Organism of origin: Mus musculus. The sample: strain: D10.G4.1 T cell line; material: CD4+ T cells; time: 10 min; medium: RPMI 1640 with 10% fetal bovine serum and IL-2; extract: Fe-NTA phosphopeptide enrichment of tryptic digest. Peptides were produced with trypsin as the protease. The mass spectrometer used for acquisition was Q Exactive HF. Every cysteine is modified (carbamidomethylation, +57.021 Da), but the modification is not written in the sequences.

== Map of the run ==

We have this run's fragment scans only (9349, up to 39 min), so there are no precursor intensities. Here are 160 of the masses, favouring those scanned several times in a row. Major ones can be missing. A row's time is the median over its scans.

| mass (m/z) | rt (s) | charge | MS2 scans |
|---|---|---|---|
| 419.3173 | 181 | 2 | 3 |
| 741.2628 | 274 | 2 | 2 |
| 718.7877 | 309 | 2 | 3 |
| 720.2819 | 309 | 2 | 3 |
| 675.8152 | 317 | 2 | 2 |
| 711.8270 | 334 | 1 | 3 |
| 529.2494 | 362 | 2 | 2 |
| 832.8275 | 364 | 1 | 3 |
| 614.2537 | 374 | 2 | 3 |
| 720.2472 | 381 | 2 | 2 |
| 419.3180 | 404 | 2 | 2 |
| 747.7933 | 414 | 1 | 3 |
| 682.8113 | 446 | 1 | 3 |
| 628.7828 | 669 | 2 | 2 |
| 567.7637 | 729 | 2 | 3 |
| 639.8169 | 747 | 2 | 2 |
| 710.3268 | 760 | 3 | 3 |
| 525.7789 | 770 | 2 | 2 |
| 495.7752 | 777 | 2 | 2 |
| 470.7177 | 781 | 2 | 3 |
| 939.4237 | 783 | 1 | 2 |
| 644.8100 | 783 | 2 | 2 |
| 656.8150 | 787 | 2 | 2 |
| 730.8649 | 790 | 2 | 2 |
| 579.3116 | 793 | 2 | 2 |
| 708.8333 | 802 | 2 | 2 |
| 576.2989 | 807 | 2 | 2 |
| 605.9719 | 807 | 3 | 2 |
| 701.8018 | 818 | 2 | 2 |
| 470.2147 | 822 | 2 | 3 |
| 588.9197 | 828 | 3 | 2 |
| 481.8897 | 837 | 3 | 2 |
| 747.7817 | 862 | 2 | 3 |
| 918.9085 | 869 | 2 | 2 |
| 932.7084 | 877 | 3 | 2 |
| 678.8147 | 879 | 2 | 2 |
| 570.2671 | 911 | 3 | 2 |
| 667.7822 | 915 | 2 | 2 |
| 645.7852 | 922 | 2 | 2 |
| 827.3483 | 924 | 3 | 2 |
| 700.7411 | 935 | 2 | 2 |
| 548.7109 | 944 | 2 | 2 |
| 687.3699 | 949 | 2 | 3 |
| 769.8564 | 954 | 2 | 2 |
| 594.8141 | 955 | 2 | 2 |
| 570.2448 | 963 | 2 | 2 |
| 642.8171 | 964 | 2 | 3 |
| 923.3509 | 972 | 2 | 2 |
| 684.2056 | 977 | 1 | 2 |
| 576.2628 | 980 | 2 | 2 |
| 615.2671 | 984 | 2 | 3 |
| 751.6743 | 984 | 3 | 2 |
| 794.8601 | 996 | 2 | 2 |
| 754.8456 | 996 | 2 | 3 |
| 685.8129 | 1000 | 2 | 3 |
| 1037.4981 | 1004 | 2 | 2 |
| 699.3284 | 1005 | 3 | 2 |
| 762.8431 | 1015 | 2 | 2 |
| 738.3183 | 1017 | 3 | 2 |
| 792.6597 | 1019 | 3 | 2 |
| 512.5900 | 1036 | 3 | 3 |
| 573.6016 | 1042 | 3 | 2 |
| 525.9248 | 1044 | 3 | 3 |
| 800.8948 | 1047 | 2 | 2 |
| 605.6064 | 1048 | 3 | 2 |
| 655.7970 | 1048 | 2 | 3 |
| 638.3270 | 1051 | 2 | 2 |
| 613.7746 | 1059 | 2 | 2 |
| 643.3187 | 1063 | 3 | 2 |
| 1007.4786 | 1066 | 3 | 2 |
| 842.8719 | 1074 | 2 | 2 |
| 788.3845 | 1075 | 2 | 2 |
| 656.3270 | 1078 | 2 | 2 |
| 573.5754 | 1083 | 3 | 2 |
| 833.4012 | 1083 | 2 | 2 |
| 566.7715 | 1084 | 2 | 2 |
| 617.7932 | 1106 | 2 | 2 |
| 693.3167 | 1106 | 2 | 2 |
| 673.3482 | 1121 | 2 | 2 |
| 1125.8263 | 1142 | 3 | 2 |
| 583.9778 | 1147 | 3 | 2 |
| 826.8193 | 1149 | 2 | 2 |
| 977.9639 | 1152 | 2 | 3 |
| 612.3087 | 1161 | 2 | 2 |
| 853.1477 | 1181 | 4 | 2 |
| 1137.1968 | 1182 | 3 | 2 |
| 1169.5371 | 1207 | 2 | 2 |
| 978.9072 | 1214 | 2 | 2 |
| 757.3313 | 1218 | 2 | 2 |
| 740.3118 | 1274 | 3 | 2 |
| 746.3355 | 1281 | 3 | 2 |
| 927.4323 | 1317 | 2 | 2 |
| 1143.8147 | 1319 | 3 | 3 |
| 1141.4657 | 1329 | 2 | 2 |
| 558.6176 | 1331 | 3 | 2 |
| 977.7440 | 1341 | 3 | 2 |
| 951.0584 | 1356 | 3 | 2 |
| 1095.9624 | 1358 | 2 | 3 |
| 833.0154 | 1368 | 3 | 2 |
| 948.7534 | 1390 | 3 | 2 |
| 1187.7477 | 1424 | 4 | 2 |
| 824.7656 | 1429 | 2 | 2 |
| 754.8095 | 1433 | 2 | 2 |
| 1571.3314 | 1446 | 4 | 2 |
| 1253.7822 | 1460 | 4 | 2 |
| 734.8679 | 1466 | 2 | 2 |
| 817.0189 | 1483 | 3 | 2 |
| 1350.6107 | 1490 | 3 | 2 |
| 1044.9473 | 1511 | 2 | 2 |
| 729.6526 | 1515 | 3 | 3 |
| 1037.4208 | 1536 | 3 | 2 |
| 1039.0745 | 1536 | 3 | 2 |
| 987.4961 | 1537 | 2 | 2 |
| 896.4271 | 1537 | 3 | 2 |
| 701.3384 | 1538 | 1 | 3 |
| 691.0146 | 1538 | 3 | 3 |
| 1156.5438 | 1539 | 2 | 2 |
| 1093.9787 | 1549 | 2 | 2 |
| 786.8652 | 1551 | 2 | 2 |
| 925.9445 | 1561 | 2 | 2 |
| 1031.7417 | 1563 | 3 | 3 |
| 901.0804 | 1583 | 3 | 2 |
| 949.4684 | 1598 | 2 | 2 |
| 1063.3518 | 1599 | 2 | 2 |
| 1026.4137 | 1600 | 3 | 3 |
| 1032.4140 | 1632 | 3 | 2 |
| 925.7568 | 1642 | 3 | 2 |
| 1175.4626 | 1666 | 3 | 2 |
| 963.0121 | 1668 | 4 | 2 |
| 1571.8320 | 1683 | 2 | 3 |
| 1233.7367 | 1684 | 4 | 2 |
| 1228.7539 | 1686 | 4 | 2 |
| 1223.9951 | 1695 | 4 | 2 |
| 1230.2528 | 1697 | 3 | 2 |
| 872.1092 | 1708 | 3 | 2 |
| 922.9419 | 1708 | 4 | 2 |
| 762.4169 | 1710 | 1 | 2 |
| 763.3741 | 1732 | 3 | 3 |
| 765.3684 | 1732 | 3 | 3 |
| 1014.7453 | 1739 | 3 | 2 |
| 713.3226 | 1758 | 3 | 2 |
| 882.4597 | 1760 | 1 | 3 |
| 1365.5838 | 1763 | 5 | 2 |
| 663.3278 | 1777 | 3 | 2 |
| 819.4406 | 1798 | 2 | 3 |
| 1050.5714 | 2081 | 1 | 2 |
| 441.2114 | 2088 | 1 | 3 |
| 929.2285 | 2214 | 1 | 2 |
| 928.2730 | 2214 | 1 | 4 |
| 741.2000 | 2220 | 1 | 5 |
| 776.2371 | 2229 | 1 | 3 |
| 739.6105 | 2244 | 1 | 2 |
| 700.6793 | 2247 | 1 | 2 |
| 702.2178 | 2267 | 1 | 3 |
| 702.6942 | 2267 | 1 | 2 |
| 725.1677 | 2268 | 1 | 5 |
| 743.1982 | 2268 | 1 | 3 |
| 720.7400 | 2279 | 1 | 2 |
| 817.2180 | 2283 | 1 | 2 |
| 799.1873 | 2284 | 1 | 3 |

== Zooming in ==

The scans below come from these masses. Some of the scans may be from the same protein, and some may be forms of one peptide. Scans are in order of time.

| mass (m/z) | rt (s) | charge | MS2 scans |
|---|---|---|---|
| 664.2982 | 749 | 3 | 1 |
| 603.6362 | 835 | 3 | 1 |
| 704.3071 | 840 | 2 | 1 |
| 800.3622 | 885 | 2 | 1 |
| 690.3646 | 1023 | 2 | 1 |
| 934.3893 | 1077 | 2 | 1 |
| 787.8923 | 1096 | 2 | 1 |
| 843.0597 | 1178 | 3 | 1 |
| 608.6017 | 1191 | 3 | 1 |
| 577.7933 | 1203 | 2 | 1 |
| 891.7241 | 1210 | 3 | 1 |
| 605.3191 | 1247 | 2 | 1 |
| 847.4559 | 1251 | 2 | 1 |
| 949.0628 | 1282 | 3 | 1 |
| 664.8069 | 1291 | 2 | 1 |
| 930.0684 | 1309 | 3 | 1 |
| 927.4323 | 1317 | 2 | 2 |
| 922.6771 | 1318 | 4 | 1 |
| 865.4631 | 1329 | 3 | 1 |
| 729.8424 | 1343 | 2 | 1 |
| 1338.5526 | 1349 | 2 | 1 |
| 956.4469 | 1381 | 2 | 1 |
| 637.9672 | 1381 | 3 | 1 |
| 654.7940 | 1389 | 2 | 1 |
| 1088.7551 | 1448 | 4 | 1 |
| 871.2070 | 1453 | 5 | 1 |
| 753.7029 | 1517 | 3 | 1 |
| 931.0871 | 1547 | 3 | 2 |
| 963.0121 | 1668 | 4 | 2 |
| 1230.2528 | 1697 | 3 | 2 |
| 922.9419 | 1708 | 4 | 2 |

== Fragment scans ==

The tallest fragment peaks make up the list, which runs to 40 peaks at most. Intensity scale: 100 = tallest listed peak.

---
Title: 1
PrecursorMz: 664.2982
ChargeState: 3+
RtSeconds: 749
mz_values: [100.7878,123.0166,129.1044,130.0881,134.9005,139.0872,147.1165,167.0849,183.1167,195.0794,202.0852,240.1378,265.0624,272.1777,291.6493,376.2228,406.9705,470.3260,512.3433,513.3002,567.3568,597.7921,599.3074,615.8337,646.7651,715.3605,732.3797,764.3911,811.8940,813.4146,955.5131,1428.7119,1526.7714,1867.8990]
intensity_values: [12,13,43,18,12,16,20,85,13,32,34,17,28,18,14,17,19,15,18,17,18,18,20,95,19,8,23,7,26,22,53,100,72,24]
Proposed peptide: SNPS[Phospho]PPSAAM[Oxidation]GSAVQHSAAK [40%]; alternatively SNPSPPSAAM[Oxidation]GS[Phospho]AVQHSAAK [10%]
The doubt is over which residue is modified.
From: Nuclear pore complex protein Nup214 (Nup214, Q80U93), if the peptide is right
Fragment annotation, assuming the first: y1-NH3 (130.0881), b2 (202.0852), y4 (376.2228), y10 (955.5131), y15 (1428.7119)

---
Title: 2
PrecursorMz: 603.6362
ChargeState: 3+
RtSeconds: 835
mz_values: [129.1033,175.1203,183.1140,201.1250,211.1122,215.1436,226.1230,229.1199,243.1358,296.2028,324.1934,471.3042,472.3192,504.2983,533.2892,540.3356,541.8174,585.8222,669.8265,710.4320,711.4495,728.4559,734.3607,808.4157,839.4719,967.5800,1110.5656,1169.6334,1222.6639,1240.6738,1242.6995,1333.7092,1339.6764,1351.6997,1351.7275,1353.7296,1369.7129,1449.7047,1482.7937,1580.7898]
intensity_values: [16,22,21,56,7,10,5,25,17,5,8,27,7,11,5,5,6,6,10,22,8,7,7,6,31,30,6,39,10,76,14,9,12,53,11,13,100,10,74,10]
Proposed peptide: EVIEASDKEGLS[Phospho]PAKR [99%]
From: Serine/threonine-protein kinase PRP4 homolog (Prp4k, Q61136)
Fragment annotation: y1 (175.1203), a2 (201.1250), b2-H2O (211.1122), b2 (229.1199), int. IE (243.1358), b3-H2O (324.1934), y4 (471.3042), y9²⁺ (533.2892), y5-H3PO4 (540.3356), y12²⁺ (669.8265), y7-H3PO4 (710.4320), y6-NH3 (734.3607), y7 (808.4157), y8-H3PO4 (839.4719), y9-H3PO4 (967.5800), y11-H3PO4 (1169.6334), y12-H3PO4 (1240.6738), y13-H3PO4 (1369.7129), y13-H2O (1449.7047), y14-H3PO4 (1482.7937), y14 (1580.7898)

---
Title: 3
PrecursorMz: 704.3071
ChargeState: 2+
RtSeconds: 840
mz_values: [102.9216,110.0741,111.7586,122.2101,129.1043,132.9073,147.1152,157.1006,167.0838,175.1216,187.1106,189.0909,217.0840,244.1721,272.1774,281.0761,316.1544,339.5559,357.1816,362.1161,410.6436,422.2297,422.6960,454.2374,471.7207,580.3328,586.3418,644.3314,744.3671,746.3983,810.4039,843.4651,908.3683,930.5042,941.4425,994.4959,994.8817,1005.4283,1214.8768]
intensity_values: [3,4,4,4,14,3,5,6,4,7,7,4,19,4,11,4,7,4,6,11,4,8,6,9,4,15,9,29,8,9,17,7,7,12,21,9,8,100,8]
Proposed peptide: TDVSPPS[Phospho]PQM[Oxidation]PR [90%]
From: Calmodulin-regulated spectrin-associated protein 1 (Camsap1, A2AHC3)
Fragment annotation: y1 (175.1216), a2 (189.0909), b2 (217.0840), y2 (272.1774), b3 (316.1544), y6-H3PO4²⁺ (357.1816), int. PPS[Phospho] (362.1161), y8-H3PO4²⁺ (454.2374), y5 (644.3314), y7-H3PO4 (810.4039), y7 (908.3683), y9-H3PO4 (994.4959), y8 (1005.4283)

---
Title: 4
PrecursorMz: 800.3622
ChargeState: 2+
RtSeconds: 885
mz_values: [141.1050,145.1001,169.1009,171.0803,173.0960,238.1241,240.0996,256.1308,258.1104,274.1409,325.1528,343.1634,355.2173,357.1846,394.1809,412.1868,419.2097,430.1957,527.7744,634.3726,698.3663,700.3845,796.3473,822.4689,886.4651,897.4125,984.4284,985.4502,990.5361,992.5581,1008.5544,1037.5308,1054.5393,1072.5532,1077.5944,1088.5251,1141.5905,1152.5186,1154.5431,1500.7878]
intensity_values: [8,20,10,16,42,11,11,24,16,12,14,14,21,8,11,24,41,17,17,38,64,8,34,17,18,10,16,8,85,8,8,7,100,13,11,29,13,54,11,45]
Proposed peptide: TATSSPASTPLS[Phospho]PM[Oxidation]R [90%]
From: Ribosomal RNA processing protein 1 homolog B (Rrp1b, Q91YK2)
Fragment annotation: a2 (145.1001), b3-H2O (256.1308), b3 (274.1409), b4-H2O (343.1634), y3 (419.2097), b5-H2O (430.1957), y10-H3PO4²⁺ (527.7744), y6-H3PO4 (698.3663), y6 (796.3473), y8 (984.4284), y10-H3PO4 (1054.5393), y10-CH4SO (1088.5251), y10 (1152.5186)

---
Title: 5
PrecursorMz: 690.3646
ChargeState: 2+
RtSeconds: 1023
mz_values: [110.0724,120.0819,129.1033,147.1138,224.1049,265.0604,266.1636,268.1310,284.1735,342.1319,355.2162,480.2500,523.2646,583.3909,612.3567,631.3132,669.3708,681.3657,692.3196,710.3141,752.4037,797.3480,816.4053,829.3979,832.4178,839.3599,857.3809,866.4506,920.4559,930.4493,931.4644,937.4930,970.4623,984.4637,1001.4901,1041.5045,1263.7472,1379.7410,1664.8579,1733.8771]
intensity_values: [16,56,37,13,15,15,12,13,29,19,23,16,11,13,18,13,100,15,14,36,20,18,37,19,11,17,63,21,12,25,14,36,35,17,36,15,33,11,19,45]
Proposed peptide: KLLLDPS[Phospho]STPTK [15%]; alternatively KLLLDPSS[Phospho]TPTK [15%]; alternatively KLLLDPSSTPT[Phospho]K [10%]; alternatively KLLLDPSST[Phospho]PTK [10%]
The doubt is over which residue is modified.
From: Ragulator complex protein LAMTOR1 (Lamtor1, Q9CQ22), if the peptide is right
Fragment annotation, assuming the first: y1-H2O (129.1033), y1 (147.1138), y6-NH3²⁺ (342.1319), b5 (583.3909), prec-H2O²⁺ (681.3657), y7 (797.3480)

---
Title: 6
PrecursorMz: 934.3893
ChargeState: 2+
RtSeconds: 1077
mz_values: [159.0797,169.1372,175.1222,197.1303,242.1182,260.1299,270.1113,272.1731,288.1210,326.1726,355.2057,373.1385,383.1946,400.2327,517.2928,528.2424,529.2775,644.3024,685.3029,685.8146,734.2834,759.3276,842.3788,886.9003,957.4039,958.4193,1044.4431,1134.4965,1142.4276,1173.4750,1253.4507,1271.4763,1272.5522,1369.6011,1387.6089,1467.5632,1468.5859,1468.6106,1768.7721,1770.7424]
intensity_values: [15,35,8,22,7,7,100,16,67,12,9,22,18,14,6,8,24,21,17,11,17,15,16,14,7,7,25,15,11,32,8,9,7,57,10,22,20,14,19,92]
Proposed peptide: DATIPVESDT[Phospho]DDEGAPR [90%]; alternatively DATIPVES[Phospho]DTDDEGAPR [10%]
The doubt is over which residue is modified.
From: 60S ribosomal export protein NMD3 (Nmd3, Q99L48)
Fragment annotation, assuming the first: a2 (159.0797), y1 (175.1222), int. PV (197.1303), a3 (260.1299), b3-H2O (270.1113), y2 (272.1731), b3 (288.1210), int. PVE (326.1726), int. DEGA (373.1385), b4-H2O (383.1946), y4 (400.2327), y5 (529.2775), y6 (644.3024), y13-H3PO4²⁺ (685.3029), y13²⁺ (734.2834), y7 (759.3276), y8-H3PO4 (842.3788), y9-H3PO4 (957.4039), y10-H3PO4 (1044.4431), y10 (1142.4276), y11-H3PO4 (1173.4750), y11-H2O (1253.4507), y12-H3PO4 (1272.5522), y13-H3PO4 (1369.6011), y13 (1467.5632)

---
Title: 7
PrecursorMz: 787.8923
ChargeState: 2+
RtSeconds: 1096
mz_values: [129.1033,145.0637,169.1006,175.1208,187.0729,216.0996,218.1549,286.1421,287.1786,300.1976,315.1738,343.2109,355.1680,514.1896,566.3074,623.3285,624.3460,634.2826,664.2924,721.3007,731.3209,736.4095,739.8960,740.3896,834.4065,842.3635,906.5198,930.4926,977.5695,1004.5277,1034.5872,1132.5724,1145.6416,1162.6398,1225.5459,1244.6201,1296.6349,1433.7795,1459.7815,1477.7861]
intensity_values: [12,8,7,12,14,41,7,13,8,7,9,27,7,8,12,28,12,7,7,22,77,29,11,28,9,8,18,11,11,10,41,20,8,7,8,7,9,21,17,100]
Proposed peptide: SGAVQGAGLLGPGS[Phospho]PAR [99%]
From: SLAIN motif-containing protein 2 (Slain2, Q8CI08)
Fragment annotation: b2 (145.0637), y1 (175.1208), b3 (216.0996), b4 (315.1738), y3 (343.2109), y6-H3PO4 (566.3074), y7-H3PO4 (623.3285), y6 (664.2924), y7 (721.3007), y8-H3PO4 (736.4095), y8 (834.4065), y10-H3PO4 (906.5198), y11-H3PO4 (977.5695), y12-H3PO4 (1034.5872), y12 (1132.5724), y13-H3PO4 (1162.6398)

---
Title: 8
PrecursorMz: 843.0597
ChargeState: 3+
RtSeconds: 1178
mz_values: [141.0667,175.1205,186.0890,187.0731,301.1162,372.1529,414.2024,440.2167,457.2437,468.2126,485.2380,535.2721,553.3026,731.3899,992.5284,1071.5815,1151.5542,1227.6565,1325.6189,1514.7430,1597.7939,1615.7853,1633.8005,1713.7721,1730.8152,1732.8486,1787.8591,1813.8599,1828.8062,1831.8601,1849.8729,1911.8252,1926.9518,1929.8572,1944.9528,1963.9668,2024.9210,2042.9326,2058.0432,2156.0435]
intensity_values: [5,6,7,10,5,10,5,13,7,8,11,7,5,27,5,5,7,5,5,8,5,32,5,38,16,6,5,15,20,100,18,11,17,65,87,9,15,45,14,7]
Proposed peptide: ADANLLTDTGTESS[Phospho]PRSPVCSLR [50%]; alternatively ADANLLTDTGTESSPRS[Phospho]PVCSLR [35%]; alternatively ADANLLTDTGTES[Phospho]SPRSPVCSLR [15%]
The doubt is over which residue is modified.
From: Exosome complex component RRP46 (Exosc5, Q9CRA8)
Fragment annotation, assuming the first: y1 (175.1205), int. AN (186.0890), b2 (187.0731), int. DAN (301.1162), b4 (372.1529), int. DANL (414.2024), a5 (457.2437), b5-NH3 (468.2126), b5 (485.2380), y4 (535.2721), y6 (731.3899), y9 (1071.5815), y11-H3PO4 (1227.6565), y11 (1325.6189), y14-H3PO4 (1514.7430), y15-H3PO4 (1615.7853), y15 (1713.7721), y16-H3PO4 (1730.8152), y16 (1828.8062), y17-H3PO4 (1831.8601), y17-H2O (1911.8252), y17 (1929.8572), y18-H3PO4 (1944.9528), y18-H2O (2024.9210), y18 (2042.9326), y19-H3PO4 (2058.0432), y19 (2156.0435)

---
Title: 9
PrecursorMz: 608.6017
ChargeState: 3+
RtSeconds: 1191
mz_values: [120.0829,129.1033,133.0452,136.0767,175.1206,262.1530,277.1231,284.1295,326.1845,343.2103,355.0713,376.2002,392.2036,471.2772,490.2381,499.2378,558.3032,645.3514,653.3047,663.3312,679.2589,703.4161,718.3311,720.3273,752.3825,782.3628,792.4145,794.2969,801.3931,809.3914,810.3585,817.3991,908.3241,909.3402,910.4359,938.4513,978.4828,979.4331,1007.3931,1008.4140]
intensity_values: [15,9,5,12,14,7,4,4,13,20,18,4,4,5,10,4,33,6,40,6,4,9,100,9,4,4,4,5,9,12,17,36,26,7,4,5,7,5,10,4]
Proposed peptide: VPS[Phospho]WEDNVVCSQPAR [99%]
From: Tax1-binding protein 1 homolog (Tax1bp1, Q3UKC1)
Fragment annotation: immonium C(cam) (133.0452), y1 (175.1206), y3-NH3 (326.1845), y3 (343.2103), y4 (471.2772), y5 (558.3032), b5 (679.2589), y6 (718.3311), b7-H3PO4 (810.3585), y7 (817.3991), b7 (908.3241), b8 (1007.3931)

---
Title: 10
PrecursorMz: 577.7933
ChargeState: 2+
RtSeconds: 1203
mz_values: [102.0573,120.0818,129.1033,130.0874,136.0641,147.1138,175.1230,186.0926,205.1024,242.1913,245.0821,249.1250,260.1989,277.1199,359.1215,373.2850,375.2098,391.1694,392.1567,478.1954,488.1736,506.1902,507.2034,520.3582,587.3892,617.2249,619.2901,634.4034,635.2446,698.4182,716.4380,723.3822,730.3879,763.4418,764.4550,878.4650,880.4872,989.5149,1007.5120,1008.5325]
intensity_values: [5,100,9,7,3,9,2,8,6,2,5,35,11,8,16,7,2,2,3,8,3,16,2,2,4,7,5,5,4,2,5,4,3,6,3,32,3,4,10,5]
Proposed peptide: FEDENFILK [99%]
From: Peptidyl-prolyl cis-trans isomerase A (Ppia, P17742)
Fragment annotation: immonium E (102.0573), immonium F (120.0818), y1-H2O (129.1033), y1-NH3 (130.0874), y1 (147.1138), a2 (249.1250), y2 (260.1989), b2 (277.1199), int. DEN (359.1215), y3 (373.2850), int. DENF (506.1902), y4 (520.3582), b5-H2O (617.2249), y5 (634.4034), y6 (763.4418), y7 (878.4650), y8 (1007.5120)

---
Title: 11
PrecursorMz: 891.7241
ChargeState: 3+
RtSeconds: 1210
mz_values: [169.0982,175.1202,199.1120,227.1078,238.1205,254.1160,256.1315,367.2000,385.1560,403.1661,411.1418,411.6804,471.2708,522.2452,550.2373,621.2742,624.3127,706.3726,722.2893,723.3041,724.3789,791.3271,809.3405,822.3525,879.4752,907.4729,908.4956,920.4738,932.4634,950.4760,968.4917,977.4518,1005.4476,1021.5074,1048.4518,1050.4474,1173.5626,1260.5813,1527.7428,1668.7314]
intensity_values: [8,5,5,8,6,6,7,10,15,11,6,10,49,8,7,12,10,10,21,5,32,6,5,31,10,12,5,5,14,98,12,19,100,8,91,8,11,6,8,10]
Proposed peptide: SRS[Phospho]PVDSPVPASM[Oxidation]FAPEPSS[Phospho]PGAAR [60%]; alternatively S[Phospho]RSPVDSPVPASM[Oxidation]FAPEPSS[Phospho]PGAAR [15%]; alternatively SRS[Phospho]PVDSPVPASM[Oxidation]FAPEPS[Phospho]SPGAAR [10%]
The doubt is over which residue is modified.
From: GTP-binding protein 1 (Gtpbp1, O08582)
Fragment annotation, assuming the first: int. PA (169.0982), y1 (175.1202), int. PAS-H2O (238.1205), int. PAS (256.1315), y8-NH3²⁺ (403.1661), b3 (411.1418), y8²⁺ (411.6804), y5 (471.2708), int. PASM[Oxidation]F (550.2373), int. PASM[Oxidation]FA (621.2742), b6-H3PO4 (624.3127), b6 (722.2893), y8-H3PO4 (724.3789), b7-H2O (791.3271), y8 (822.3525), b9-H3PO4 (907.4729), y10-H3PO4 (950.4760), a9 (977.4518), b9 (1005.4476), y11-H3PO4 (1021.5074), y10 (1048.4518), b12 (1260.5813), b15-H3PO4 (1527.7428), y16 (1668.7314)

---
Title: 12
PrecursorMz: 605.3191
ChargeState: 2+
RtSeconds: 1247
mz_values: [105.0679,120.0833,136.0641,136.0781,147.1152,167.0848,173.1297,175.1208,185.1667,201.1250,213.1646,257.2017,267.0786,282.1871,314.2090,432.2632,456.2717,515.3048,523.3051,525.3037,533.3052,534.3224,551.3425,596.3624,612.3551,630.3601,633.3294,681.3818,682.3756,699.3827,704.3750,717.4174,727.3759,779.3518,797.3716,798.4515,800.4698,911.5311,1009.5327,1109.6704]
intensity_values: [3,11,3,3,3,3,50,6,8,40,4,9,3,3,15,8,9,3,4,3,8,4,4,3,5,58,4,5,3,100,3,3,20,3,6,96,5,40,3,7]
Proposed peptide: SILVS[Phospho]PTGLSR [99%]
From: Ribosomal RNA processing protein 1 homolog B (Rrp1b, Q91YK2)
Fragment annotation: a2 (173.1297), y1 (175.1208), b2 (201.1250), b3 (314.2090), y4 (432.2632), y9-H3PO4²⁺ (456.2717), y5-H2O (515.3048), y5 (533.3052), y6-H2O (612.3551), y6 (630.3601), y7-H3PO4 (699.3827), y7-H2O (779.3518), y7 (797.3716), y8-H3PO4 (798.4515), y9-H3PO4 (911.5311), y9 (1009.5327)

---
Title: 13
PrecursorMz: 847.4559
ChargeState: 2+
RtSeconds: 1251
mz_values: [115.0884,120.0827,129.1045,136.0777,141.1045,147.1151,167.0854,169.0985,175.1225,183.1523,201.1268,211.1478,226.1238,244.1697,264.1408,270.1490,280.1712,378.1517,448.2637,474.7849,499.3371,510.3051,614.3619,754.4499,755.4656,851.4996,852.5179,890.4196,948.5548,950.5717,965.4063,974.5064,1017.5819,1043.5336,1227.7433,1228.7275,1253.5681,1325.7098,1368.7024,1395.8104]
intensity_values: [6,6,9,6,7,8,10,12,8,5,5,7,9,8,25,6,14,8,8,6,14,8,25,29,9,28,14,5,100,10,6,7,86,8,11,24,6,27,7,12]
Proposed peptide: VTPAPLS[Phospho]PPPSAPAALK [90%]
From: Sterol regulatory element-binding protein 1 (Srebf1, Q9WTN3)
Fragment annotation: y1-H2O (129.1045), int. PA-CO (141.1045), y1 (147.1151), int. PA (169.0985), int. PL-CO (183.1523), b2 (201.1268), int. PL (211.1478), int. TPA (270.1490), b3-H2O (280.1712), b5-H2O (448.2637), y10²⁺ (474.7849), y5 (499.3371), y13-H3PO4²⁺ (614.3619), y8 (754.4499), y9 (851.4996), y10 (948.5548), y11-H3PO4 (1017.5819), y13-H3PO4 (1227.7433), y13 (1325.7098), y15-H3PO4 (1395.8104)

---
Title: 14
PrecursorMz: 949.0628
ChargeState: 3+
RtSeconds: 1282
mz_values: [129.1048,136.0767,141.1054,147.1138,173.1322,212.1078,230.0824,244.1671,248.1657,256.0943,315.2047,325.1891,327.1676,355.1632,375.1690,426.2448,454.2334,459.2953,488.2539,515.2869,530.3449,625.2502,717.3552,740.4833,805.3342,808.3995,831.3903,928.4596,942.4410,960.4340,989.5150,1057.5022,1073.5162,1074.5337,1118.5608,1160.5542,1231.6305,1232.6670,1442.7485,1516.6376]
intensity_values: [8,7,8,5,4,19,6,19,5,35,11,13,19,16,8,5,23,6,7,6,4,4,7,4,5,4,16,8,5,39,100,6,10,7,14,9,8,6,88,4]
Proposed peptide: NPYLLS[Phospho]EEEDGDGDASIENSDAEAPK [98%]
From: Ribosome quality control complex subunit NEMF (Nemf, Q8CCP0)
Fragment annotation: y1-H2O (129.1048), immonium Y (136.0767), y1 (147.1138), y2 (244.1671), y3 (315.2047), b3 (375.1690), b4 (488.2539), y5 (515.2869), y8 (831.3903), y9 (960.4340), y10 (1073.5162), y11 (1160.5542)

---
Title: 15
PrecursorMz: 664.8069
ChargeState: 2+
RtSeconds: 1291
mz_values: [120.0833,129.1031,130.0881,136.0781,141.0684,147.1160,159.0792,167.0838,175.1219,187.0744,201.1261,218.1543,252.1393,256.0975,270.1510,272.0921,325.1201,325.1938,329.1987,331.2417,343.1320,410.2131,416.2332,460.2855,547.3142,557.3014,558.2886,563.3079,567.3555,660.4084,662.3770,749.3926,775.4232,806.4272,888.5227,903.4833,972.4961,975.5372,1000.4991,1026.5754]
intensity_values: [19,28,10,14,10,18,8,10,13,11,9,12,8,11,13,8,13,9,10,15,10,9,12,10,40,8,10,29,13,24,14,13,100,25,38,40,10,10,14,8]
Proposed peptide: ADS[Phospho]SLDLSELAK [85%]
From: GIT ArfGAP 2 (Git2, E9PVA6)
Fragment annotation: y1-H2O (129.1031), y1-NH3 (130.0881), y1 (147.1160), a2 (159.0792), b2 (187.0744), y2-NH3 (201.1261), y2 (218.1543), b3-H3PO4 (256.0975), y3 (331.2417), b4-H3PO4 (343.1320), y4 (460.2855), y5 (547.3142), y6 (660.4084), y7 (775.4232), y8 (888.5227), y9 (975.5372)

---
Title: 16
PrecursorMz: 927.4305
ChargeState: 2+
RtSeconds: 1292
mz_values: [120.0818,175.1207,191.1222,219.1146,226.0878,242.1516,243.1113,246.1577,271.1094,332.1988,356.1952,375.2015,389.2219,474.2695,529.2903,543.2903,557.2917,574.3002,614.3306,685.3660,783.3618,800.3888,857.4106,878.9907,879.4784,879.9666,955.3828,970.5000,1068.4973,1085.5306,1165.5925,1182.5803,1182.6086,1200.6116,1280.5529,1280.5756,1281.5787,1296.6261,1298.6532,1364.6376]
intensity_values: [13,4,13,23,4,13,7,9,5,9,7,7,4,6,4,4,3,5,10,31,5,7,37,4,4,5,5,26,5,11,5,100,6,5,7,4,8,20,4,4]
Proposed peptide: AFLQNPDLGDAAS[Phospho]VEAR [99%]
From: Zinc finger protein Aiolos (Ikzf3, O08900)
Fragment annotation: immonium F (120.0818), y1 (175.1207), a2 (191.1222), b2 (219.1146), int. LQ (242.1516), int. QN (243.1113), y2 (246.1577), b3 (332.1988), int. LQN (356.1952), y3 (375.2015), int. FLQ (389.2219), y4 (474.2695), y5-H3PO4 (543.2903), b5 (574.3002), y6-H3PO4 (614.3306), y7-H3PO4 (685.3660), y8-H3PO4 (800.3888), y9-H3PO4 (857.4106), y9 (955.3828), y10-H3PO4 (970.5000), y11-H3PO4 (1085.5306), y12-H3PO4 (1182.5803), y12 (1280.5529), y13-H3PO4 (1296.6261)

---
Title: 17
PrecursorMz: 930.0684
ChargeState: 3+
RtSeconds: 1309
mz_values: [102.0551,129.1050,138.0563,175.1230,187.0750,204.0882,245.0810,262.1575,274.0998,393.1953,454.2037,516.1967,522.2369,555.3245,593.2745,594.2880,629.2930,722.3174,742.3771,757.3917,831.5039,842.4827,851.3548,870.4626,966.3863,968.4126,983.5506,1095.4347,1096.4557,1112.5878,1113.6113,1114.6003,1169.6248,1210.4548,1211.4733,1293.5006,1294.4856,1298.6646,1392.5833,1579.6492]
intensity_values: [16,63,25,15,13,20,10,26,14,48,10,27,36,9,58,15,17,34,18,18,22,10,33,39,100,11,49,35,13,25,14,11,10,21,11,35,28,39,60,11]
Proposed peptide: KLPSESDLLEGEVT[Phospho]DEDEEAEMSR [99%]
From: Inactive phospholipase C-like protein 1 (Plcl1, Q3USB7)
Fragment annotation: immonium E (102.0551), y1 (175.1230), y2 (262.1575), y3 (393.1953), int. PSESD (516.1967), y4 (522.2369), b5 (555.3245), y5 (593.2745), y6 (722.3174), b7 (757.3917), y7 (851.3548), b8 (870.4626), y8 (966.3863), b9 (983.5506), y9 (1095.4347), b10 (1112.5878), b11 (1169.6248), y10 (1210.4548), y11-H3PO4 (1293.5006), b12 (1298.6646), y12-H3PO4 (1392.5833)

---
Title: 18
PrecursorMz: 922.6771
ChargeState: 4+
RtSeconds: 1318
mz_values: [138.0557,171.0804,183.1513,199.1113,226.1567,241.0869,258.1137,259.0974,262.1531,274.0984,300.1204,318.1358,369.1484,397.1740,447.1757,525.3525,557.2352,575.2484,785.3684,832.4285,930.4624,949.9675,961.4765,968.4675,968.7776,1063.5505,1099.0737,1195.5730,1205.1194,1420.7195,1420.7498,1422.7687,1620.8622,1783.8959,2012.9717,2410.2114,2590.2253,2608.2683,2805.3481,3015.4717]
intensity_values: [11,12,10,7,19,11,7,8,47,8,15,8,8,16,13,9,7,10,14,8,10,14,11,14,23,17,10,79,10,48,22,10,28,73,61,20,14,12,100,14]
Proposed peptide: STEEQPLPTES[Phospho]PDALNDYSLPKPHEIENVDSR [80%]; alternatively STEEQPLPT[Phospho]ESPDALNDYSLPKPHEIENVDSR [5%]
The doubt is over which residue is modified.
From: Zinc finger protein Aiolos (Ikzf3, O08900)
Fragment annotation, assuming the first: b2-H2O (171.0804), int. PT (199.1113), int. PK (226.1567), y2 (262.1531), b3-H2O (300.1204), b3 (318.1358), b4 (447.1757), b5-H2O (557.2352), b7 (785.3684), y7 (832.4285), y16²⁺ (949.9675), y8 (961.4765), y25³⁺ (968.4675), y18²⁺ (1063.5505), y19²⁺ (1099.0737), y10 (1195.5730), y21²⁺ (1205.1194), y12 (1420.7195), y14 (1620.8622), y15 (1783.8959), y17 (2012.9717), b23 (2590.2253), y25-H3PO4 (2805.3481), y27-H3PO4 (3015.4717)

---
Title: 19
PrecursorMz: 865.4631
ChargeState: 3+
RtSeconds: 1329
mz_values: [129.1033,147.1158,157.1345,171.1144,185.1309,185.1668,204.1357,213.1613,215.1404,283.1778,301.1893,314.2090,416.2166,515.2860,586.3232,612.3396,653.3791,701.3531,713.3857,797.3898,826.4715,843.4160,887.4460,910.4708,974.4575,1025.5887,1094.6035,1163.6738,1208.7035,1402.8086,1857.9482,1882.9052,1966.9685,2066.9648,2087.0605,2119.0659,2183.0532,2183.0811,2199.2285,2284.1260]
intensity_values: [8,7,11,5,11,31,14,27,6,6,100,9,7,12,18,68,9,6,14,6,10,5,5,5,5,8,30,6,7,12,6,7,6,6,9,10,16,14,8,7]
Proposed peptide: AILSEQNRIS[Phospho]PPPSVVLTPPPSSK [80%]; alternatively AILS[Phospho]EQNRISPPPSVVLTPPPSSK [5%]
The doubt is over which residue is modified.
From: G1/S-specific cyclin-E1 (Ccne1, Q61457)
Fragment annotation, assuming the first: y1-H2O (129.1033), y1 (147.1158), a2 (157.1345), b2 (185.1309), int. ILS (314.2090), y5 (515.2860), y6 (612.3396), y13²⁺ (653.3791), y7 (713.3857), y8 (826.4715), b9 (1025.5887), b10-H3PO4 (1094.6035), y12 (1208.7035), y14 (1402.8086), y21-H3PO4 (2199.2285)

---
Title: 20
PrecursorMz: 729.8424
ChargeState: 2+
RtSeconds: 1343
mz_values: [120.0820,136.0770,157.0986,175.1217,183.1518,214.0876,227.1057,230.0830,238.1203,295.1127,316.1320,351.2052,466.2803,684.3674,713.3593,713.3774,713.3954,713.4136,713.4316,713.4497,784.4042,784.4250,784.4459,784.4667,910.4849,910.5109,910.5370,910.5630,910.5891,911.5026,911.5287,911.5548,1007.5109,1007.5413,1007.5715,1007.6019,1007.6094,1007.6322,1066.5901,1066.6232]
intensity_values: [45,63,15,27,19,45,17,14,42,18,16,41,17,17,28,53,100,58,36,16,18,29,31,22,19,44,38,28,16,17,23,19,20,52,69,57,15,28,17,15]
Proposed peptide: FM[Oxidation]SS[Phospho]PVLSELPR [65%]; alternatively FM[Oxidation]S[Phospho]SPVLSELPR [25%]
The doubt is over which residue is modified.
From: Proline-rich protein 5-like (Prr5l, A2AVJ5)
Fragment annotation, assuming the first: immonium F (120.0820), y1 (175.1217), b2 (295.1127), y8 (910.5370), y10-H3PO4 (1066.5901)

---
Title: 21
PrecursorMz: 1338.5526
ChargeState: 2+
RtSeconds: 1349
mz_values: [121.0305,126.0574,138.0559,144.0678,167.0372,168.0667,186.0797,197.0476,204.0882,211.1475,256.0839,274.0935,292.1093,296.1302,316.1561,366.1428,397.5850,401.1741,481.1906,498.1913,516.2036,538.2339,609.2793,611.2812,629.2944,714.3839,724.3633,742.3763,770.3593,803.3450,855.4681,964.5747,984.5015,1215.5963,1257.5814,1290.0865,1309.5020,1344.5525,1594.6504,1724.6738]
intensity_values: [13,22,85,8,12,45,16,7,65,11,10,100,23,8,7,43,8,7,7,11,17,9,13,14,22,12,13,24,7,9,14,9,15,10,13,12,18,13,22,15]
Proposed peptide: LPSESDLLEGEVTDEDEEAEM[Oxidation]S[Phospho]R [45%]; alternatively LPSESDLLEGEVT[Phospho]DEDEEAEM[Oxidation]SR [10%]
The doubt is over which residue is modified.
From: Inactive phospholipase C-like protein 1 (Plcl1, Q3USB7), if the peptide is right
Fragment annotation, assuming the first: b2 (211.1475), b7-H2O (724.3633), b7 (742.3763), b9 (984.5015), y11-H3PO4 (1309.5020)

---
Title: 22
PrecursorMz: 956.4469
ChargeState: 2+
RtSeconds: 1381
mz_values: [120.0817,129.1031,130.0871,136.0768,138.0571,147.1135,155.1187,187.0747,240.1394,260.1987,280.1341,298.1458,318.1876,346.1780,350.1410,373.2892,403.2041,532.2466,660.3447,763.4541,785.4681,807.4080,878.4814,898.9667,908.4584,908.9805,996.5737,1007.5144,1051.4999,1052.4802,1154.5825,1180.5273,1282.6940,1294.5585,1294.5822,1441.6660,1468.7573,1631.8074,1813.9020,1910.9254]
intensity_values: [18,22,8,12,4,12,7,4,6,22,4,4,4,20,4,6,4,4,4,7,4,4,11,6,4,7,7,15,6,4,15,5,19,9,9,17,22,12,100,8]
Compared with scan 10, this peptide measures about 757.31 Da heavier. The peaks in common include that scan's y1, y2 and y8.
Proposed peptide: S[Phospho]IYGEKFEDENFILK [99%]
From: Peptidyl-prolyl cis-trans isomerase A (Ppia, P17742)
Fragment annotation: immonium F (120.0817), y1-H2O (129.1031), y1-NH3 (130.0871), immonium Y (136.0768), y1 (147.1135), int. GE (187.0747), y2 (260.1987), b3-H3PO4 (346.1780), b4-H3PO4 (403.2041), b5-H3PO4 (532.2466), b6-H3PO4 (660.3447), b7-H3PO4 (807.4080), y8 (1007.5144), y9 (1154.5825), b10-H3PO4 (1180.5273), b11-H3PO4 (1294.5585), y12 (1468.7573), y13 (1631.8074)

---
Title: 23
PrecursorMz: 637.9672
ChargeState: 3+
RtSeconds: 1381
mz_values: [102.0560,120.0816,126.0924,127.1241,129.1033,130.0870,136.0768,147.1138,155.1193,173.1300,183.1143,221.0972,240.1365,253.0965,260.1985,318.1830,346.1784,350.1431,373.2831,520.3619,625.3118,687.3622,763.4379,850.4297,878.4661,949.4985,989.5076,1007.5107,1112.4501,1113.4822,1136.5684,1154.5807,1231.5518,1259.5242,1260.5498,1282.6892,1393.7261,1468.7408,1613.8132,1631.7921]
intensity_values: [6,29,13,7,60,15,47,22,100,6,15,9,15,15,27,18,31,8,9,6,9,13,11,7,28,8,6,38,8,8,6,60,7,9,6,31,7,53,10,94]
The same neutral mass as scan 22, at another charge and at about the same time. Shared peaks include scan 22's y1, y2, y8, y9, y12 and y13.
Proposed peptide: S[Phospho]IYGEKFEDENFILK [99%]
From: Peptidyl-prolyl cis-trans isomerase A (Ppia, P17742)
Fragment annotation: immonium E (102.0560), immonium F (120.0816), y1-H2O (129.1033), y1-NH3 (130.0870), immonium Y (136.0768), y1 (147.1138), b2-H3PO4 (183.1143), a2 (253.0965), y2 (260.1985), b3-H3PO4 (346.1784), y3 (373.2831), y6 (763.4379), y7 (878.4661), y8-H2O (989.5076), y8 (1007.5107), y9-H2O (1136.5684), y9 (1154.5807), y12 (1468.7408), y13 (1631.7921)

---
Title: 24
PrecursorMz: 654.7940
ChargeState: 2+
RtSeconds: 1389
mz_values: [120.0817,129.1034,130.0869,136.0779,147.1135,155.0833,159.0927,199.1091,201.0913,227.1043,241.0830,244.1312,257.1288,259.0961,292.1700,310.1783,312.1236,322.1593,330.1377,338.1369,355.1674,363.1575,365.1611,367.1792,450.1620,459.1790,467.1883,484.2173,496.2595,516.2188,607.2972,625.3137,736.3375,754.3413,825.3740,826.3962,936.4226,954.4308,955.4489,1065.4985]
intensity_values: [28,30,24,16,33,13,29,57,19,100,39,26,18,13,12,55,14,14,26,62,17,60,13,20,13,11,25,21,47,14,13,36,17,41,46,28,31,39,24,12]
Proposed peptide: unassigned

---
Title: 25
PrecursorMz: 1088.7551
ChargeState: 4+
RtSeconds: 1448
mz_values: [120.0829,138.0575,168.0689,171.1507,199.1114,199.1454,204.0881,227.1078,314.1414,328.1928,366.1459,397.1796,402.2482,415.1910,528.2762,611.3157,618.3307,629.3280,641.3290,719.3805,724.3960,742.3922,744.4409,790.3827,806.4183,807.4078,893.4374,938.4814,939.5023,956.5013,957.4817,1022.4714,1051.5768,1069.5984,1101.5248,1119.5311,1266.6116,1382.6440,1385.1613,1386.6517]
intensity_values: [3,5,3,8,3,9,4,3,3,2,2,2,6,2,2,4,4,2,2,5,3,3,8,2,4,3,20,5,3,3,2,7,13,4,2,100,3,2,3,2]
Proposed peptide: VVEPSETLTIVSETPTEVHPEPS[Phospho]PSTM[Oxidation]DFPESSTTDVQR [40%]; alternatively VVEPSETLTIVSET[Phospho]PTEVHPEPSPSTM[Oxidation]DFPESSTTDVQR [20%]; alternatively VVEPSETLTIVSETPTEVHPEPSPS[Phospho]TM[Oxidation]DFPESSTTDVQR [10%]; alternatively VVEPSETLTIVS[Phospho]ETPTEVHPEPSPSTM[Oxidation]DFPESSTTDVQR [10%]
The doubt is over which residue is modified.
From: Protein SON (Son, Q9QX47), if the peptide is right
Fragment annotation, assuming the first: immonium F (120.0829), a2 (171.1507), int. TP (199.1114), b2 (199.1454), b3 (328.1928), y3 (402.2482), y5 (618.3307), b6 (641.3290), y6 (719.3805), y7 (806.4183), y8 (893.4374), b9-H2O (938.4814), b9 (956.5013), y9 (1022.4714), b10-H2O (1051.5768), b10 (1069.5984), y10-H2O (1101.5248), y10 (1119.5311), y11 (1266.6116)

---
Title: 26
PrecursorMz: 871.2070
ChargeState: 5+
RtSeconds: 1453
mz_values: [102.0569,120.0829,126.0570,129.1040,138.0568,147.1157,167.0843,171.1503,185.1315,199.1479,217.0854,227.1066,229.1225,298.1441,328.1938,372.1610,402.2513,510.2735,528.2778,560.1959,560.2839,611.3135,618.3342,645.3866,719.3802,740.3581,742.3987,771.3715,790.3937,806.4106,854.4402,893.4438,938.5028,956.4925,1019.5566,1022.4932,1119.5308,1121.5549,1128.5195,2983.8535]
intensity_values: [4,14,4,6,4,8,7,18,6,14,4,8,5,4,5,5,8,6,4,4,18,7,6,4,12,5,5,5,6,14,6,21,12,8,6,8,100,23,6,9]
Proposed peptide: VVEPSETLTIVSETPTEVHPEPS[Phospho]PSTM[Oxidation]DFPESSTTDVQR [25%]; alternatively VVEPSETLTIVSET[Phospho]PTEVHPEPSPSTM[Oxidation]DFPESSTTDVQR [10%]; alternatively VVEPSETLTIVS[Phospho]ETPTEVHPEPSPSTM[Oxidation]DFPESSTTDVQR [5%]; alternatively VVEPSETLTIVSETPTEVHPEPSPS[Phospho]TM[Oxidation]DFPESSTTDVQR [5%]
The doubt is over which residue is modified.
From: Protein SON (Son, Q9QX47), if the peptide is right
Fragment annotation, assuming the first: immonium E (102.0569), immonium F (120.0829), a2 (171.1503), b2 (199.1479), int. SE (217.0854), int. EP (227.1066), int. VE (229.1225), b3 (328.1938), y3 (402.2513), y10²⁺ (560.2839), y5 (618.3342), y6 (719.3802), y7 (806.4106), y8 (893.4438), b9-H2O (938.5028), b9 (956.4925), y9 (1022.4932), y10 (1119.5308)

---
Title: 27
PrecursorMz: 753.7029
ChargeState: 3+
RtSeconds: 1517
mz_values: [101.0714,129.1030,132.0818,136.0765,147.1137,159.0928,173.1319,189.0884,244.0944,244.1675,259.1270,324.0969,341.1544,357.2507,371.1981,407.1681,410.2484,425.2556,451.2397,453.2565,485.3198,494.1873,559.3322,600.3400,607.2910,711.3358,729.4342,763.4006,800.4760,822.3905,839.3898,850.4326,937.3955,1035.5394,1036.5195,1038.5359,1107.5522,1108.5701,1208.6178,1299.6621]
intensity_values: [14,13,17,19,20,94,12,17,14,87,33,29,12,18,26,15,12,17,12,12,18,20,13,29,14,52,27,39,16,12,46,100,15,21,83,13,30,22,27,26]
Proposed peptide: S[Phospho]GVALPGAAGVPADSEAGLLEAAR [60%]; alternatively GEPPNS[Phospho]DMHPMRVLFLIPK via the M+1 peak [5%]
Different peptides fit this precursor.
From: Inactive phospholipase C-like protein 1 (Plcl1, Q3USB7), if the peptide is right
Fragment annotation, assuming the first: b3 (324.0969), y7 (729.4342), b10-H3PO4 (763.4006), y8 (800.4760), y13 (1299.6621)

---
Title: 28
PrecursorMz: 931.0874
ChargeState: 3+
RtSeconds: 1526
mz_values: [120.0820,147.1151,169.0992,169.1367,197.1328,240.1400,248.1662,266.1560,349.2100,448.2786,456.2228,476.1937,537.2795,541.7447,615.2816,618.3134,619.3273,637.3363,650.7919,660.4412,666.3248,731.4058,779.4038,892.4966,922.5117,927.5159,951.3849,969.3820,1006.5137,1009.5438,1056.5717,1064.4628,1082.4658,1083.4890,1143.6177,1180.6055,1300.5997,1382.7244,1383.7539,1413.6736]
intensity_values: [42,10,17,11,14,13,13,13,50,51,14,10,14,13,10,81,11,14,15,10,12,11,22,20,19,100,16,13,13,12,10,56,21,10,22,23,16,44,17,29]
Proposed peptide: AAS[Phospho]PVEELLTM[Oxidation]EDEGNSDM[Oxidation]LVVTTK [90%]
From: Tax1-binding protein 1 homolog (Tax1bp1, Q3UKC1)
Fragment annotation: y1 (147.1151), y2 (248.1662), y3 (349.2100), y4 (448.2786), b6-H3PO4 (537.2795), y6 (660.4412), b7-H3PO4 (666.3248), b8-H3PO4 (779.4038), b9-H3PO4 (892.4966), y8 (922.5117), y9 (1009.5438), y11 (1180.6055)

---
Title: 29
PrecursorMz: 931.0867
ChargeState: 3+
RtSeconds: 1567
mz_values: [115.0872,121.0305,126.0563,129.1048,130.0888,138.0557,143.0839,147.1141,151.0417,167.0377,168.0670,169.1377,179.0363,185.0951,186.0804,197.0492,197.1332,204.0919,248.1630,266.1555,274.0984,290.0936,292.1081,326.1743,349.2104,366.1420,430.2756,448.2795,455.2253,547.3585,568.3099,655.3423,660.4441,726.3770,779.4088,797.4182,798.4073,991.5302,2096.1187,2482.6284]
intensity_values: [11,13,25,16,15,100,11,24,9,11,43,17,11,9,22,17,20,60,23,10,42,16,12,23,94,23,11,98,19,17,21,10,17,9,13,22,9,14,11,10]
Same precursor as scan 28. A modification may sit on another residue here, which would move the fragments between the two sites. The peaks in common include scan 28's y1, y2, y3, y4 and y6.
Proposed peptide: AASPVEELLTM[Oxidation]EDEGNS[Phospho]DM[Oxidation]LVVTTK [85%]
From: Tax1-binding protein 1 homolog (Tax1bp1, Q3UKC1)
Fragment annotation: a2 (115.0872), y1-H2O (129.1048), y1-NH3 (130.0888), b2 (143.0839), y1 (147.1141), y2 (248.1630), int. PVE (326.1743), y3 (349.2104), y4-H2O (430.2756), y4 (448.2795), y5 (547.3585), y6 (660.4441), b8-H2O (779.4088), b8 (797.4182), y9-H3PO4 (991.5302)

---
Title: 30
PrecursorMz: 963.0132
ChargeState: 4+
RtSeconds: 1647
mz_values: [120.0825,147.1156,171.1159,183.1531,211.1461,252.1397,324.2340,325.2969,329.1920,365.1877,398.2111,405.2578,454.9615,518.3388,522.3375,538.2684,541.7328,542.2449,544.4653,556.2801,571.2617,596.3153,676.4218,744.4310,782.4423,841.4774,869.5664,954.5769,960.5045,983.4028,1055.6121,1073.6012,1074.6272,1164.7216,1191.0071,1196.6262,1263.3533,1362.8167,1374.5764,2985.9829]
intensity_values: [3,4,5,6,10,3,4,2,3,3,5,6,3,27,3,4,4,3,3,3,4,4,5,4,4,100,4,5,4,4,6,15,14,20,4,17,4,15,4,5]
Proposed peptide: ASPATQPPPLLPPST[Phospho]PGPDATVVGSAPTPLLPPSATAAVK [30%]; alternatively ASPATQPPPLLPPS[Phospho]TPGPDATVVGSAPTPLLPPSATAAVK [15%]; alternatively ASPATQPPPLLPPSTPGPDATVVGS[Phospho]APTPLLPPSATAAVK [10%]; alternatively ASPATQPPPLLPPSTPGPDAT[Phospho]VVGSAPTPLLPPSATAAVK [5%]
The doubt is over which residue is modified.
From: KH domain-containing, RNA-binding, signal transduction-associated protein 1 (Khdrbs1, Q60749), if the peptide is right
Fragment annotation, assuming the first: y1 (147.1156), int. AV (171.1159), int. PL-CO (183.1531), int. PL (211.1461), int. PGP (252.1397), int. PLL (324.2340), int. PATQ (398.2111), int. PPPL (405.2578), int. PPPLL (518.3388), int. PTPLL (522.3375), b6-H2O (538.2684), b6 (556.2801), y8 (744.4310), y9 (841.4774), y10 (954.5769), b10 (960.5045), b11-H2O (1055.6121), b11 (1073.6012), y12 (1164.7216), y14 (1362.8167)

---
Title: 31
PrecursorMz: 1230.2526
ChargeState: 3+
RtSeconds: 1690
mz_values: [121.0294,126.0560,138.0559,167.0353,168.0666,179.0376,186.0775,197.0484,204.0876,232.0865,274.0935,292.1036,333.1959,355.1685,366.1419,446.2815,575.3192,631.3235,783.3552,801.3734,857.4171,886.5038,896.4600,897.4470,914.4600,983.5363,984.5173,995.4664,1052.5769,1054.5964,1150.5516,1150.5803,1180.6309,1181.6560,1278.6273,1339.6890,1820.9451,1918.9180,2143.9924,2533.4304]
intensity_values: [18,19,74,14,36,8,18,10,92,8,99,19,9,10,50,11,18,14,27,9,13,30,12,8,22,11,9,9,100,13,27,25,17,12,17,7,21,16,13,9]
Proposed peptide: EGSLGDELLPLGYAEPEPQEGASAGAPS[Phospho]PTLELASR [60%]
From: BTB/POZ domain-containing protein KCTD12 (Kctd12, Q6WVG3), if the peptide is right
Fragment annotation: y3 (333.1959), int. EPQ (355.1685), y4 (446.2815), y5 (575.3192), b8-H2O (783.3552), b8 (801.3734), y8 (886.5038), b9 (914.4600), y12 (1278.6273), y19-H3PO4 (1820.9451), y19 (1918.9180)

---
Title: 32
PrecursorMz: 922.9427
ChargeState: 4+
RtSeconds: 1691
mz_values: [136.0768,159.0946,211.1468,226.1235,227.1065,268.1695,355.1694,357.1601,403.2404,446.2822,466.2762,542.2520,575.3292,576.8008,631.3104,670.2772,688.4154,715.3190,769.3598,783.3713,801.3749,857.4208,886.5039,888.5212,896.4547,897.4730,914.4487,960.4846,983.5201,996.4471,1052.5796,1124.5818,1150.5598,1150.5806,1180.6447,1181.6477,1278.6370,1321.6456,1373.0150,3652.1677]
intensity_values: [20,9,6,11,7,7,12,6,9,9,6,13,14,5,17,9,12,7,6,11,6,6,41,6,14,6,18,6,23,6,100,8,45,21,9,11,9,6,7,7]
Proposed peptide: EGSLGDELLPLGYAEPEPQEGASAGAPS[Phospho]PTLELASR [60%]
From: BTB/POZ domain-containing protein KCTD12 (Kctd12, Q6WVG3), if the peptide is right
Fragment annotation: immonium Y (136.0768), int. LP (211.1468), int. PLG (268.1695), y4 (446.2822), y5 (575.3292), y12-NH3²⁺ (631.3104), b7-H2O (670.2772), y6 (688.4154), b8-H2O (783.3713), b8 (801.3749), y8 (886.5039), b9-H2O (896.4547), b9 (914.4487), y10-H3PO4 (1052.5796), b11 (1124.5818), y10 (1150.5598), y12-H3PO4 (1180.6447), y12-H3PO4+i (1181.6477), y12 (1278.6370)

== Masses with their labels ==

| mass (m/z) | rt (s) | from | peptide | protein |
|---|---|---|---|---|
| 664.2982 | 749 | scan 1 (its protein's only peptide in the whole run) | SNPS[Phospho]PPSAAM[Oxidation]GSAVQHSAAK (only a guess) | Nup214, if the peptide is right (rests on one peptide) |
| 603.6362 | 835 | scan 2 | EVIEASDKEGLS[Phospho]PAKR | Prp4k |
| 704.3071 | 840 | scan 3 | TDVSPPS[Phospho]PQM[Oxidation]PR | Camsap1 |
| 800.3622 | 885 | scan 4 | TATSSPASTPLS[Phospho]PM[Oxidation]R | Rrp1b |
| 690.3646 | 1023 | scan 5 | KLLLDPS[Phospho]STPTK (only a guess) | Lamtor1, if the peptide is right |
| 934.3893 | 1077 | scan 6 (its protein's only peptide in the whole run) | DATIPVESDT[Phospho]DDEGAPR (site uncertain) | Nmd3 (rests on one peptide) |
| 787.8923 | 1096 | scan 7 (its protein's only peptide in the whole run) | SGAVQGAGLLGPGS[Phospho]PAR | Slain2 (rests on one peptide) |
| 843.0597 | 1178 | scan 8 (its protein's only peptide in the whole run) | ADANLLTDTGTESS[Phospho]PRSPVCSLR (site uncertain) | Exosc5 (rests on one peptide) |
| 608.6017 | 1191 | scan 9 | VPS[Phospho]WEDNVVCSQPAR | Tax1bp1 |
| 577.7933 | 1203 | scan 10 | FEDENFILK | Ppia |
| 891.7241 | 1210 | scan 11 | SRS[Phospho]PVDSPVPASM[Oxidation]FAPEPSS[Phospho]PGAAR (site uncertain) | Gtpbp1 |
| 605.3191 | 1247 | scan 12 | SILVS[Phospho]PTGLSR | Rrp1b |
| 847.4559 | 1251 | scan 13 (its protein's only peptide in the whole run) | VTPAPLS[Phospho]PPPSAPAALK | Srebf1 (rests on one peptide) |
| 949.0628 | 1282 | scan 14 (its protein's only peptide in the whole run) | NPYLLS[Phospho]EEEDGDGDASIENSDAEAPK | Nemf (rests on one peptide) |
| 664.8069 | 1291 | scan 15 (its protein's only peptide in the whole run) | ADS[Phospho]SLDLSELAK | Git2 (rests on one peptide) |
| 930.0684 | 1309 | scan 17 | KLPSESDLLEGEVT[Phospho]DEDEEAEMSR | Plcl1 |
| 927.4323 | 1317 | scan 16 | AFLQNPDLGDAAS[Phospho]VEAR | Ikzf3 |
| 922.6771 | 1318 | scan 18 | STEEQPLPTES[Phospho]PDALNDYSLPKPHEIENVDSR (site uncertain) | Ikzf3 |
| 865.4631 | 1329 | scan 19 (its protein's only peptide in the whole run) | AILSEQNRIS[Phospho]PPPSVVLTPPPSSK (site uncertain) | Ccne1 (rests on one peptide) |
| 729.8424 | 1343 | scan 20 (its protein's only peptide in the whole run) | FM[Oxidation]SS[Phospho]PVLSELPR (site uncertain) | Prr5l (rests on one peptide) |
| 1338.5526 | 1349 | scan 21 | LPSESDLLEGEVTDEDEEAEM[Oxidation]S[Phospho]R (only a guess) | Plcl1, if the peptide is right |
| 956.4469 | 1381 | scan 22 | S[Phospho]IYGEKFEDENFILK | Ppia |
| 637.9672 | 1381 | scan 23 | S[Phospho]IYGEKFEDENFILK | Ppia |
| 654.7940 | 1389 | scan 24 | unlabelled | - |
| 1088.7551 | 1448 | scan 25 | VVEPSETLTIVSETPTEVHPEPS[Phospho]PSTM[Oxidation]DFPESSTTDVQR (only a guess) | Son, if the peptide is right |
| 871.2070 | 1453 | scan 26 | VVEPSETLTIVSETPTEVHPEPS[Phospho]PSTM[Oxidation]DFPESSTTDVQR (only a guess) | Son, if the peptide is right |
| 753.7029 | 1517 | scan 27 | S[Phospho]GVALPGAAGVPADSEAGLLEAAR (uncertain) | Plcl1, if the peptide is right |
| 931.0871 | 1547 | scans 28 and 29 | AAS[Phospho]PVEELLTM[Oxidation]EDEGNSDM[Oxidation]LVVTTK | Tax1bp1 |
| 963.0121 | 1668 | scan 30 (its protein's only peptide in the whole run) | ASPATQPPPLLPPST[Phospho]PGPDATVVGSAPTPLLPPSATAAVK (only a guess) | Khdrbs1, if the peptide is right (rests on one peptide) |
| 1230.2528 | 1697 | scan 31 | EGSLGDELLPLGYAEPEPQEGASAGAPS[Phospho]PTLELASR (uncertain) | Kctd12, if the peptide is right |
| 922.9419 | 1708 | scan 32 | EGSLGDELLPLGYAEPEPQEGASAGAPS[Phospho]PTLELASR (uncertain) | Kctd12, if the peptide is right |

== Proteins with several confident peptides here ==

- Scans 4 and 12: 2 peptides of Ribosomal RNA processing protein 1 homolog B (Rrp1b, Q91YK2). These scans cover residues 668-678 and 694-708 of its 724 residues.
- Scans 9, 28 and 29: 2 peptides of Tax1-binding protein 1 homolog (Tax1bp1, Q3UKC1). These scans cover residues 122-146 and 691-705 of its 814 residues.
- Scans 10, 22 and 23: 2 peptides of Peptidyl-prolyl cis-trans isomerase A (Ppia, P17742). These scans cover residues 77-91 of its 164 residues.
- Scans 16 and 18: 2 peptides of Zinc finger protein Aiolos (Ikzf3, O08900). These scans cover residues 12-43 and 225-241 of its 507 residues.